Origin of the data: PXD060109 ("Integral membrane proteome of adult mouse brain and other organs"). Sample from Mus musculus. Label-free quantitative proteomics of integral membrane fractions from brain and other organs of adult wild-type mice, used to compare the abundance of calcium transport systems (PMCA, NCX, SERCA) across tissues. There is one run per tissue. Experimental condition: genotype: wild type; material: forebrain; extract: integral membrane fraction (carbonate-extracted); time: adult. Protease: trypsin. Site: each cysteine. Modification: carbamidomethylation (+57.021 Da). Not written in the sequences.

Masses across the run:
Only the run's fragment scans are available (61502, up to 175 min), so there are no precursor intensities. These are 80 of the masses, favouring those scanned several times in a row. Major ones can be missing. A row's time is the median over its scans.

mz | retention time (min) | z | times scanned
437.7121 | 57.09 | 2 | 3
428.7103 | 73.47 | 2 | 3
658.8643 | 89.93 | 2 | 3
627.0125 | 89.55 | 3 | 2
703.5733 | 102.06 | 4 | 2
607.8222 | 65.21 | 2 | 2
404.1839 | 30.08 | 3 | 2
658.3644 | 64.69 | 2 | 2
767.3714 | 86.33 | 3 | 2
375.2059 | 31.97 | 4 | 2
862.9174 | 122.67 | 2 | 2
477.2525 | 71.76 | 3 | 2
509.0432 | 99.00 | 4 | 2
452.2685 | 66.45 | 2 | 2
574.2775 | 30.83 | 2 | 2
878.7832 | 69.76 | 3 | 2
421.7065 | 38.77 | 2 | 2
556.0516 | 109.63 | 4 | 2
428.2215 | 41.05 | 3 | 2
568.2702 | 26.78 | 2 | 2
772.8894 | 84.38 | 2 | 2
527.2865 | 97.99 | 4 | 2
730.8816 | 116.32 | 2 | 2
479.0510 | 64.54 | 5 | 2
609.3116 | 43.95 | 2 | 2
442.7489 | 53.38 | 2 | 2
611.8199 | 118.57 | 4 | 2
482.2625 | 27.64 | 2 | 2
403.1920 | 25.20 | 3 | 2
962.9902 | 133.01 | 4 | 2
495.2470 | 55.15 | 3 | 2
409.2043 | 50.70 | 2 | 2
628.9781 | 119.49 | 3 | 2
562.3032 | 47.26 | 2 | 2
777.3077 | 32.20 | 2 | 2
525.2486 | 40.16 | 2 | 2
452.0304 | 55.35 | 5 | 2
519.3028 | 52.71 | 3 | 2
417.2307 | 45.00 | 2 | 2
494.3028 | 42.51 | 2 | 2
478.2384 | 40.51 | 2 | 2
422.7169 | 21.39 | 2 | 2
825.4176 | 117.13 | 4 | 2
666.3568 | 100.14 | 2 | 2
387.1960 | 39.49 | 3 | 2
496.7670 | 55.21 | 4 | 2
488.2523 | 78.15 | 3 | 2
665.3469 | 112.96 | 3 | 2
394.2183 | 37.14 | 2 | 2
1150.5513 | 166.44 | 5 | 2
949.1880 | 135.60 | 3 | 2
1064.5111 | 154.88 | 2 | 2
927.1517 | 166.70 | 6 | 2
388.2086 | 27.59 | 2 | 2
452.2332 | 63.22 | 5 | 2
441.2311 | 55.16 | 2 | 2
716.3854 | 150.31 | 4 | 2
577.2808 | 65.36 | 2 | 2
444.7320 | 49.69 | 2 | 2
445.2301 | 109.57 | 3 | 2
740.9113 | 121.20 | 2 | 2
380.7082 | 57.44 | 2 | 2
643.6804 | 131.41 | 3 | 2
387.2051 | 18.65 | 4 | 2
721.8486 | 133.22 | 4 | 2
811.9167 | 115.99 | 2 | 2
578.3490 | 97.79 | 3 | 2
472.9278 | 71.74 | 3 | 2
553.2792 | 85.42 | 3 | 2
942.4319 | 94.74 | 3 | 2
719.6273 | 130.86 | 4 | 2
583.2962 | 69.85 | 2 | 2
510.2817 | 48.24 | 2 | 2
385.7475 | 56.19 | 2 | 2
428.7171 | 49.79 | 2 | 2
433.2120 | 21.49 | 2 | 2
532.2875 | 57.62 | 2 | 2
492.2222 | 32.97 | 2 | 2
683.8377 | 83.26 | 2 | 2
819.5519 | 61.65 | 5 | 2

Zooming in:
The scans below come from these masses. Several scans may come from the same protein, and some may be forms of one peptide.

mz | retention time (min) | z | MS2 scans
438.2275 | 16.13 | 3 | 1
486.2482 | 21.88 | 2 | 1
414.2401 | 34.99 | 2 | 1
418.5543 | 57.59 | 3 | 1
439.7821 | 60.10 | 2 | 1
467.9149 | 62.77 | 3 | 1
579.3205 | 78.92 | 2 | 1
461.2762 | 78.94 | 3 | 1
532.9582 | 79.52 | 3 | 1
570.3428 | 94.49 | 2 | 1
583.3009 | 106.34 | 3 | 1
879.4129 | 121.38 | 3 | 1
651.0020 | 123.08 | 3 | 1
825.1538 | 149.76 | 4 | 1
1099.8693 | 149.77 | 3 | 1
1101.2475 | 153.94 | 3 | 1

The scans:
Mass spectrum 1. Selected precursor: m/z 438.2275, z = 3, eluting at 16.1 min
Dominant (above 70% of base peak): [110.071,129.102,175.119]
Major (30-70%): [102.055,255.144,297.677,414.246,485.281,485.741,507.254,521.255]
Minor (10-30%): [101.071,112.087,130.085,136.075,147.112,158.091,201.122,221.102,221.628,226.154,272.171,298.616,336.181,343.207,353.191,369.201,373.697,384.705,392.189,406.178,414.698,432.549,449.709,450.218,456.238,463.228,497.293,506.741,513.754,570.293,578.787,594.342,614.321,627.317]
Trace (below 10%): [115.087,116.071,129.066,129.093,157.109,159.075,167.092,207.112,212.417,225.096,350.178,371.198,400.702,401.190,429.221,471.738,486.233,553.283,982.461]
Fragment matches: 101.071 (immonium Q), 102.055 (immonium E), 112.087 (immonium R-NH3), 157.109 (b2^2+), 158.091 (y1-NH3), 175.119 (y1), 221.628 (b3^2+), 255.144 (y2-NH3), 272.171 (y2), 343.207 (y3), 350.178 (b5^2+), 414.246 (y4), 414.698 (b6^2+), 432.549 (precursor-NH3^3+), 450.218 (b7^2+), 485.281 (y5), 485.741 (b8^2+), 521.255 (b9^2+), 553.283 (b4-NH3), 578.787 (y10^2+), 614.321 (y6), 982.461 (y9-H2O)
Hits:
1. RREQEEAAAPR (confident)

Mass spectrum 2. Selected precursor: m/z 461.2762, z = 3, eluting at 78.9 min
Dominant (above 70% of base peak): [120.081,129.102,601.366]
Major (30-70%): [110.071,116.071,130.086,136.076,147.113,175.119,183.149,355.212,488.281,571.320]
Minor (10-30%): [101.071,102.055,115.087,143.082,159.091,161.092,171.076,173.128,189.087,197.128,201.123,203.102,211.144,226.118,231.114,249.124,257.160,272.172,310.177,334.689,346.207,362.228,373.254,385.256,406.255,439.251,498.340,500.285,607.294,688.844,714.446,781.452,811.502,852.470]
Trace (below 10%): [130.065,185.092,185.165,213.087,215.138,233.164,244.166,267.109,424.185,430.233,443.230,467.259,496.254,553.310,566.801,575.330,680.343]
Fragment matches: 175.119 (y1), 226.118 (b2-NH3), 257.160 (y2-NH3), 334.689 (b7^2+), 373.254 (y3), 406.255 (y7^2+), 439.251 (internal-PIID), 488.281 (y4), 500.285 (b5), 553.310 (b6-H2O), 571.320 (b6), 601.366 (y5), 714.446 (y6), 781.452 (b8), 811.502 (y7)
Hits:
1. NKTGVAPIIDVVR (confident)

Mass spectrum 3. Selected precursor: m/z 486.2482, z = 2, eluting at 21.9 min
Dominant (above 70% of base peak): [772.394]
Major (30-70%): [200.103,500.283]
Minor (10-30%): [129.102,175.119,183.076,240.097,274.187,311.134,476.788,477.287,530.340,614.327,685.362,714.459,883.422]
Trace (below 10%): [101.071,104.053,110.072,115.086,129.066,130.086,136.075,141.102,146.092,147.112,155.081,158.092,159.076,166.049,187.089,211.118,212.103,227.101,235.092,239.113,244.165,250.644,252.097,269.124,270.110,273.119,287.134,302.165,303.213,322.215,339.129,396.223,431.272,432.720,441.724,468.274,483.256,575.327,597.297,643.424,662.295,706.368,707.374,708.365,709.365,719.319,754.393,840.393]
Fragment matches: 101.071 (immonium Q), 158.092 (y1-NH3), 159.076 (internal-SA), 175.119 (y1), 183.076 (b2-NH3), 200.103 (b2), 212.103 (internal-NP), 227.101 (internal-PE), 250.644 (y4^2+), 269.124 (b3-H2O), 270.110 (b3-NH3), 273.119 (internal-SAN), 274.187 (y2), 287.134 (b3), 441.724 (y8-H2O^2+), 483.256 (y4-NH3), 500.283 (y4), 597.297 (y5-NH3), 614.327 (y5), 685.362 (y6), 772.394 (y7), 883.422 (y8-NH3)
Hits:
1. AQSANPEVR (confident)

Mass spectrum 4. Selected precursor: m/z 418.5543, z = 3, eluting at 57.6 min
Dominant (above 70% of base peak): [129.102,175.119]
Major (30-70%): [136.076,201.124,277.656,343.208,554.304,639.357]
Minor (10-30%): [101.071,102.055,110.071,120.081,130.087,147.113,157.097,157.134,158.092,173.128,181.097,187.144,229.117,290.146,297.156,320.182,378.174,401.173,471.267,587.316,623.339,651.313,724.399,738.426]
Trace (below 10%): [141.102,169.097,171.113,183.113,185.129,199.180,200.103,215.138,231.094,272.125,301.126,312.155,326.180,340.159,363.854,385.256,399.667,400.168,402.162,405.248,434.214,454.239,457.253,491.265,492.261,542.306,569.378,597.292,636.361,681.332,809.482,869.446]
Fragment matches: 101.071 (immonium Q), 102.055 (immonium E), 129.102 (a2), 157.097 (b2), 158.092 (y1-NH3), 175.119 (y1), 272.125 (b3), 297.156 (internal-PAQ), 320.182 (y6^2+), 326.180 (y3-NH3), 343.208 (y3), 454.239 (y4-NH3), 471.267 (y4), 542.306 (y5), 597.292 (b6-H2O), 639.357 (y6), 869.446 (y8)
Hits:
1. GVDLTEPAQPAR (confident)

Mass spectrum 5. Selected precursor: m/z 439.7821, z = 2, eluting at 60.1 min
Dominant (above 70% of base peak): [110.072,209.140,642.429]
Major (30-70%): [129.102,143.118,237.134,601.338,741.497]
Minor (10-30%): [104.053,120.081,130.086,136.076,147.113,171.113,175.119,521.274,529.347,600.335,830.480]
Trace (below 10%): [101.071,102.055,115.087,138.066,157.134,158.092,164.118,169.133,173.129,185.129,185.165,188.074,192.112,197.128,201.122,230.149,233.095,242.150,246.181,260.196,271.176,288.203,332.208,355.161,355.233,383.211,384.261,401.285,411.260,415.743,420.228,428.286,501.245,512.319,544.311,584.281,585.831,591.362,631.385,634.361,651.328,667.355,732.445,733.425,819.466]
Fragment matches: 101.071 (immonium Q), 110.072 (immonium H), 158.092 (y1-NH3), 175.119 (y1), 209.140 (a2), 237.134 (b2), 242.150 (internal-IQ), 271.176 (y2-NH3), 288.203 (y2), 332.208 (b3-H2O), 355.233 (internal-IQL), 384.261 (y3-NH3), 401.285 (y3), 512.319 (y4-NH3), 529.347 (y4), 591.362 (b5), 642.429 (y5), 741.497 (y6)
Hits:
1. HVIQLLR (tentative)
2. HVLQLLR (tentative)

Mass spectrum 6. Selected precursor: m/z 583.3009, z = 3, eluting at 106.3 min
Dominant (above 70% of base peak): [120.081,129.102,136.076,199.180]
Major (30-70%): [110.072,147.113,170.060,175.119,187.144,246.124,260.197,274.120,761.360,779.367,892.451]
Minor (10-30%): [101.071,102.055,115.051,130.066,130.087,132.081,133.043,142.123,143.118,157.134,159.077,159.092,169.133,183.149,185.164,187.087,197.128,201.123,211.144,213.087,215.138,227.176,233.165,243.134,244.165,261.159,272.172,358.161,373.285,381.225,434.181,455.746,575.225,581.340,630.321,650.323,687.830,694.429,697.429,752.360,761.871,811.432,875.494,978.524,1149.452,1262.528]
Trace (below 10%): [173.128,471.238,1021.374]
Fragment matches: 101.071 (immonium Q), 110.072 (immonium H), 120.081 (immonium F), 129.102 (y1-H2O), 130.087 (y1-NH3), 133.043 (immonium C(cam)), 147.113 (y1), 187.144 (y3^2+), 199.180 (a2), 227.176 (b2), 260.197 (y2), 274.120 (internal-MAA), 373.285 (y3), 630.321 (y11^2+), 687.830 (y12^2+), 752.360 (y13-H2O^2+), 761.360 (y13^2+), 875.494 (y8)
Hits:
1. IIFDCSHTMAAQILK (confident)

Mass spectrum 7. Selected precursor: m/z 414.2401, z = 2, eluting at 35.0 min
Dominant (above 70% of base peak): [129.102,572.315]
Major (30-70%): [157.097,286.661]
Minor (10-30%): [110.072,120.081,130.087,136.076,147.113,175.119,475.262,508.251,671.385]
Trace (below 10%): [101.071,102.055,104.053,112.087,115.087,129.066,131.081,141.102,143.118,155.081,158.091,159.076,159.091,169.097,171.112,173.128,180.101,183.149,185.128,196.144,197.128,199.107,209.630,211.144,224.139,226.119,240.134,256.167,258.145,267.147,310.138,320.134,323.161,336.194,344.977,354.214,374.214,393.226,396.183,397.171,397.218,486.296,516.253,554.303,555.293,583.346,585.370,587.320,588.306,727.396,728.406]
Fragment matches: 101.071 (immonium Q), 112.087 (immonium R-NH3), 129.102 (a2), 157.097 (b2), 158.091 (y1-NH3), 171.112 (internal-PT-CO), 175.119 (y1), 197.128 (internal-VP), 199.107 (internal-PT), 256.167 (b3), 286.661 (y5^2+), 336.194 (y6^2+), 374.214 (y3), 475.262 (y4), 554.303 (y5-H2O), 555.293 (y5-NH3), 572.315 (y5), 671.385 (y6)
Hits:
1. GVVPTAQR (confident)

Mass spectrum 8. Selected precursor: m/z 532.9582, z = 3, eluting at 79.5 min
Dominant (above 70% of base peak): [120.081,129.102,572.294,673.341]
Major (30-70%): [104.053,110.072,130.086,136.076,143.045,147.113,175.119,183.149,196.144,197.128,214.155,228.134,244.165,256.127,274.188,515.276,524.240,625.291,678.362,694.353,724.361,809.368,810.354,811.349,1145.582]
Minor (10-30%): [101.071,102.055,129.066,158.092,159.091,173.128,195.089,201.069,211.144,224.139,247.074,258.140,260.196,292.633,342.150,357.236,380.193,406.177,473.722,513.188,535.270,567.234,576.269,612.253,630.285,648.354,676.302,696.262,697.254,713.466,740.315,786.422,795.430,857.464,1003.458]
Fragment matches: 101.071 (a1), 129.102 (y1-H2O), 130.086 (y1-NH3), 147.113 (y1), 214.155 (a2), 224.139 (b2-H2O), 260.196 (y2), 357.236 (y6^2+), 678.362 (y12^2+), 713.466 (y6), 1145.582 (y10)
Hits:
1. QLPIDSDDSRPLLK (fairly confident)

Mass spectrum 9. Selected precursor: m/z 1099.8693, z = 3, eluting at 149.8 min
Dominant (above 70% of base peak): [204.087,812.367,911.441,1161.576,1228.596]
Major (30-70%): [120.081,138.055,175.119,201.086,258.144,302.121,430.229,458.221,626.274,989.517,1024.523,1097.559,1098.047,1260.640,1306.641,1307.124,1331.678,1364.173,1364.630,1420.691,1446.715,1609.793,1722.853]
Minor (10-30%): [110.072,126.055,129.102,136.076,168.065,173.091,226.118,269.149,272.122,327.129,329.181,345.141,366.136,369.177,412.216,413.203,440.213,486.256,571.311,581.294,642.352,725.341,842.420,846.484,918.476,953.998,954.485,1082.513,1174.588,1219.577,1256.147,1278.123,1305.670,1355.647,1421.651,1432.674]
Fragment matches: 110.072 (immonium H), 136.076 (immonium Y), 173.091 (a2), 175.119 (y1), 201.086 (b2), 258.144 (internal-SGL), 272.122 (internal-DGV), 327.129 (b4-H2O), 345.141 (b4), 430.229 (a5), 440.213 (b5-H2O), 458.221 (b5), 571.311 (b6), 581.294 (y9^2+), 626.274 (y4), 725.341 (y5), 812.367 (y6), 842.420 (b9), 911.441 (y7), 918.476 (y15^2+), 953.998 (y16^2+), 989.517 (y17^2+), 1024.523 (y8), 1097.559 (y19^2+), 1161.576 (y9), 1219.577 (y21-H2O^2+), 1228.596 (y21^2+), 1260.640 (y10), 1278.123 (y22^2+), 1306.641 (y23^2+), 1331.678 (y11), 1355.647 (y24-NH3^2+), 1364.173 (y24^2+), 1420.691 (y25^2+), 1446.715 (y12), 1609.793 (y13), 1722.853 (y14)
Hits:
1. AESGLLDGVMMTDAALLYDAVHIVSVCYQR (confident)

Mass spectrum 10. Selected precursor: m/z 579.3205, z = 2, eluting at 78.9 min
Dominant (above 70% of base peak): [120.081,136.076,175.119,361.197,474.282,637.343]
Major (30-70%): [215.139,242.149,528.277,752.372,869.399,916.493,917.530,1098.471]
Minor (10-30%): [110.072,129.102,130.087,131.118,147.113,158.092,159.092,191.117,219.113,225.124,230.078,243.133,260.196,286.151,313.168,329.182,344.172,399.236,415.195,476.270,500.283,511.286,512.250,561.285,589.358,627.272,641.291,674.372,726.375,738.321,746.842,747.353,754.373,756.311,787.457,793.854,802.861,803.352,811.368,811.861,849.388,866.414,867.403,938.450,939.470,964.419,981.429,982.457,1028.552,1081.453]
Fragment matches: 158.092 (y1-NH3), 175.119 (y1), 225.124 (b2-NH3), 242.149 (b2), 561.285 (y5), 674.372 (y6), 787.457 (y7), 916.493 (y8)
Hits:
1. LQELIMAPSR (fairly confident)

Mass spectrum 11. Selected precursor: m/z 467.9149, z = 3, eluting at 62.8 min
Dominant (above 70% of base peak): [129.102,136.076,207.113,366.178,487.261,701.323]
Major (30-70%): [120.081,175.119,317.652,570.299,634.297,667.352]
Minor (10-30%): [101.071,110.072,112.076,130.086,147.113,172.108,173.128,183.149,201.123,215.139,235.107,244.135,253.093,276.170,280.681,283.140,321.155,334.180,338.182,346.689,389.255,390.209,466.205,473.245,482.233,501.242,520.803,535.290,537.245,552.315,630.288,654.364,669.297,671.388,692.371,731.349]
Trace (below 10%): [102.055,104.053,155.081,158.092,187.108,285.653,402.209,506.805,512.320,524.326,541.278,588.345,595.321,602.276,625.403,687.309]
Fragment matches: 101.071 (immonium Q), 104.053 (immonium M), 120.081 (immonium F), 158.092 (y1-NH3), 175.119 (y1), 276.170 (b2), 283.140 (internal-PGQ), 285.653 (y6-CH4SO^2+), 317.652 (y6^2+), 334.180 (y7-CH4SO^2+), 366.178 (y7^2+), 389.255 (b3), 402.209 (y4-CH4SO), 466.205 (y4), 473.245 (y5-CH4SO), 537.245 (y5), 570.299 (y6-CH4SO), 634.297 (y6), 654.364 (b6-NH3), 667.352 (y7-CH4SO), 671.388 (b6), 731.349 (y7)
Hits:
1. FKLPGQPPASM[Oxidation]GR (confident)

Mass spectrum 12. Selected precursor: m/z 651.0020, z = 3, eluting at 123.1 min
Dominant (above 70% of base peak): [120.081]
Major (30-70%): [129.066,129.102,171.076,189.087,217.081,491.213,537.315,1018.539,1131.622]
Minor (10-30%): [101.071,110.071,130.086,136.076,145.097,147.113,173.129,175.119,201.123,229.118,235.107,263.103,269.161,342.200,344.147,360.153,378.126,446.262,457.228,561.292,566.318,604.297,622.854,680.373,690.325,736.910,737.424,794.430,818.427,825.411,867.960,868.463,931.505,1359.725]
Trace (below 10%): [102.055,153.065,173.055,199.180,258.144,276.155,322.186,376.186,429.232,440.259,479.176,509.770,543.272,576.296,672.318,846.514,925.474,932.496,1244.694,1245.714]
Fragment matches: 102.055 (immonium E), 120.081 (immonium F), 129.102 (y1-H2O), 130.086 (y1-NH3), 147.113 (y1), 173.055 (internal-DG), 173.129 (internal-IS-CO), 189.087 (a2), 201.123 (internal-IS), 217.081 (b2), 229.118 (internal-DL), 235.107 (internal-DF-CO), 258.144 (y2-H2O), 263.103 (internal-DF), 276.155 (y2), 342.200 (internal-LDI), 344.147 (internal-DLD), 376.186 (internal-FDL), 378.126 (internal-DFD), 429.232 (y4-NH3), 446.262 (y4), 457.228 (internal-DLDI), 479.176 (b4), 491.213 (internal-DFDL), 509.770 (y9^2+), 543.272 (y5-H2O), 561.292 (y5), 566.318 (y10^2+), 622.854 (y11^2+), 672.318 (y6-H2O), 680.373 (y12^2+), 690.325 (y6), 736.910 (y13^2+), 794.430 (y14^2+), 818.427 (y7), 867.960 (y15^2+), 868.463 (y15^2+ M+1), 925.474 (y16^2+), 931.505 (y8), 1018.539 (y9), 1131.622 (y10), 1244.694 (y11), 1359.725 (y12)
Hits:
1. TDFDLDIISLKEDGLEK (confident)

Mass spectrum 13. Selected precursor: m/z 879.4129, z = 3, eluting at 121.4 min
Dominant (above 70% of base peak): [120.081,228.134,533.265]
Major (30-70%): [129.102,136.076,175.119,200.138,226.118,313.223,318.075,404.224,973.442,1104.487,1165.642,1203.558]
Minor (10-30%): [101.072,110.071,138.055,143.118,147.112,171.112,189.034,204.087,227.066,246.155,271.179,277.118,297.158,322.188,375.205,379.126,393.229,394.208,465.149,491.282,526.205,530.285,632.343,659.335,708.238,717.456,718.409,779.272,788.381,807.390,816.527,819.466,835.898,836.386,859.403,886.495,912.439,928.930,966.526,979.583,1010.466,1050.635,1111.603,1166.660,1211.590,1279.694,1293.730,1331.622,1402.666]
Fragment matches: 101.072 (immonium Q), 110.071 (immonium H), 120.081 (immonium F), 136.076 (immonium Y), 143.118 (a2), 171.112 (b2), 175.119 (y1), 200.138 (a3), 228.134 (b3), 277.118 (internal-FE), 322.188 (y2), 375.205 (internal-GGIF), 393.229 (y3), 530.285 (y4), 659.335 (y5), 788.381 (y6), 807.390 (y14^2+), 835.898 (y15^2+), 859.403 (y7), 928.930 (y17^2+), 973.442 (y8), 1010.466 (y18^2+), 1104.487 (y9), 1203.558 (y10), 1331.622 (y11), 1402.666 (y12)
Hits:
1. IGGIFEYADGPNAQVMNAEEHAFR (confident)

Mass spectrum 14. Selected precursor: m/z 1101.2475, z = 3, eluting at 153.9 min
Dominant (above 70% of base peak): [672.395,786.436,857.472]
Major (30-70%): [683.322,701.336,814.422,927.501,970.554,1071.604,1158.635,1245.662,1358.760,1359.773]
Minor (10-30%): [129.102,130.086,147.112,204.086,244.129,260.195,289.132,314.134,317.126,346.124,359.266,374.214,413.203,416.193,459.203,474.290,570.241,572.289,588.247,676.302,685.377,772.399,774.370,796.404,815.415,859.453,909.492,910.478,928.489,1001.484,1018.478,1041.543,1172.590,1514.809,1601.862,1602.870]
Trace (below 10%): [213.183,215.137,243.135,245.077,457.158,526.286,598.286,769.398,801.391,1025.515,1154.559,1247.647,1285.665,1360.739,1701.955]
Fragment matches: 129.102 (y1-H2O), 130.086 (y1-NH3), 147.112 (y1), 215.137 (a2), 243.135 (b2), 244.129 (internal-VSG), 245.077 (internal-ED), 260.195 (y2), 314.134 (internal-PTD), 317.126 (internal-CGV), 346.124 (internal-DET), 359.266 (y3), 413.203 (internal-PTDV), 416.193 (internal-CGVV), 474.290 (y4), 526.286 (internal-PTDVL), 570.241 (b5-H2O), 588.247 (b5), 672.395 (y6), 683.322 (b6-H2O), 701.336 (b6), 769.398 (y7-NH3), 786.436 (y7), 796.404 (b7-H2O), 814.422 (b7), 857.472 (y8), 909.492 (b8-H2O), 927.501 (b8), 970.554 (y9), 1041.543 (b9), 1071.604 (y10), 1154.559 (b10-H2O), 1158.635 (y11), 1172.590 (b10), 1245.662 (y12), 1285.665 (b11), 1358.760 (y13), 1359.773 (y13 M+1), 1601.862 (y16), 1602.870 (y16 M+1)
Hits:
1. LEDETLLINMICGVVSGVISSTIANPTDVLK (confident)

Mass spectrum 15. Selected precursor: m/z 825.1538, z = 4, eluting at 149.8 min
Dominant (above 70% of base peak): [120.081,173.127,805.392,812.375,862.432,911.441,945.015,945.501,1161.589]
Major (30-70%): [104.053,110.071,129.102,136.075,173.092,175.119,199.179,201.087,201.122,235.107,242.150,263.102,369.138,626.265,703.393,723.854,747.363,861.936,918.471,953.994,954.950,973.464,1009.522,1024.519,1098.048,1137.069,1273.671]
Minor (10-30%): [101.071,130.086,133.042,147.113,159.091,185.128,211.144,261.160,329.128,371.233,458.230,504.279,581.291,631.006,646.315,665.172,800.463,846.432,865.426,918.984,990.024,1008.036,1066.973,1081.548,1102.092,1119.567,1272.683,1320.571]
The same neutral mass as scan 9, in a different charge state and at about the same time. The peaks in common include scan 9's y4, y6, y7, y8, y9, y9^2+, y15^2+ and y16^2+.
Fragment matches: 101.071 (immonium Q), 104.053 (immonium M), 110.071 (immonium H), 133.042 (immonium C(cam)), 136.075 (immonium Y), 173.092 (a2), 175.119 (y1), 185.128 (internal-AL), 201.087 (b2), 458.230 (b5), 581.291 (y9^2+), 626.265 (y4), 723.854 (y12^2+), 805.392 (y13^2+), 812.375 (y6), 861.936 (y14^2+), 862.432 (y14^2+ M+1), 911.441 (y7), 918.471 (y15^2+), 945.501 (y16-NH3^2+), 953.994 (y16^2+), 973.464 (b10), 1024.519 (y8), 1161.589 (y9), 1320.571 (b13)
Hits:
1. AESGLLDGVMMTDAALLYDAVHIVSVCYQR (confident)

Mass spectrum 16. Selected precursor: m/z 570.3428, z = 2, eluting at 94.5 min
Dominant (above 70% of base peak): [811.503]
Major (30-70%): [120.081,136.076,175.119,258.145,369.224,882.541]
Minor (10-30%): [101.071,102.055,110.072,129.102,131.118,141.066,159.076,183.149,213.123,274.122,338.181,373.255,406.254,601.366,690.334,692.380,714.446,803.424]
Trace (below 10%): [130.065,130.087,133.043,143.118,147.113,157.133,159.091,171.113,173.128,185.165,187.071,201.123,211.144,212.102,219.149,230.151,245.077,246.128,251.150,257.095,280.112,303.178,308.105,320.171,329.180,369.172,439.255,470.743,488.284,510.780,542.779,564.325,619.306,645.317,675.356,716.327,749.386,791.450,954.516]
Compared with scan 2, this peptide measures about 242.14 Da lighter. Shared peaks include scan 2's y1, y3, y4, y5, y6, y7 and y7^2+. Shifted by that mass: that scan's b5 to 258.145 (b3 here), b6 to 329.180 (b4 here).
Fragment matches: 141.066 (b2-H2O), 159.076 (b2), 175.119 (y1), 230.151 (a3), 258.145 (b3), 329.180 (b4), 373.255 (y3), 406.254 (y7^2+), 439.255 (internal-PIID), 488.284 (y4), 601.366 (y5), 714.446 (y6), 811.503 (y7), 882.541 (y8)
Hits:
1. TGVAPIIDVVR (confident)
Further peaks fit a co-eluting peptide: ADETKDEQFEEYVQNFKR (4+, m/z 569.77): 187.071 (b2), 564.325 (y4), 692.380 (y5), 791.450 (y6), 954.516 (y7)

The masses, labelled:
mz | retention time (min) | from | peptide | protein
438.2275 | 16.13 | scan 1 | RREQEEAAAPR | Exoc8
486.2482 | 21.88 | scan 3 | AQSANPEVR | Gpc5
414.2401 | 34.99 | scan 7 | GVVPTAQR | Slc25a14
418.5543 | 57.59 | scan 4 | GVDLTEPAQPAR | Rab5a
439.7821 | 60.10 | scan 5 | HVIQLLR (I or L uncertain) | Gpc5
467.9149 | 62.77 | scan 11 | FKLPGQPPASM[Oxidation]GR | Gdi2
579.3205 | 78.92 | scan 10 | LQELIMAPSR | Grik3
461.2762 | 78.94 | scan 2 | NKTGVAPIIDVVR | Rpl27a
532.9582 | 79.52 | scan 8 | QLPIDSDDSRPLLK | Grik3
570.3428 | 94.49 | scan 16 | TGVAPIIDVVR | Rpl27a
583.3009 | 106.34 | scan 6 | IIFDCSHTMAAQILK | Grik3
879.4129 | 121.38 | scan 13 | IGGIFEYADGPNAQVMNAEEHAFR | Grik3
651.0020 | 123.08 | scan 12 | TDFDLDIISLKEDGLEK | Grik3
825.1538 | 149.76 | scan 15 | AESGLLDGVMMTDAALLYDAVHIVSVCYQR | Grik3
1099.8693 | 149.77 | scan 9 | AESGLLDGVMMTDAALLYDAVHIVSVCYQR | Grik3
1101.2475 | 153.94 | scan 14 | LEDETLLINMICGVVSGVISSTIANPTDVLK | Slc25a14

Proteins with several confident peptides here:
- Scans 2 and 16: 2 peptides of Large ribosomal subunit protein uL15 (Rpl27a, P14115). These scans cover residues 93-105 of its 148 residues.
- Scans 3 and 5: 2 peptides of Glypican-5 (Gpc5, Q8CAL5). These scans cover residues 439-447 and 464-470 of its 572 residues.
- Scans 6, 8, 9, 10, 12, 13 and 15: 6 peptides of Glutamate receptor ionotropic, kainate 3 (Grik3, B1AS29). These scans cover residues 38-61, 188-197, 206-219, 229-243, 310-339 and 388-404 of its 919 residues.
- Scans 7 and 14: 2 peptides of Brain mitochondrial carrier protein 1 (Slc25a14, Q9Z2B2). These scans cover residues 136-166 and 199-206 of its 325 residues.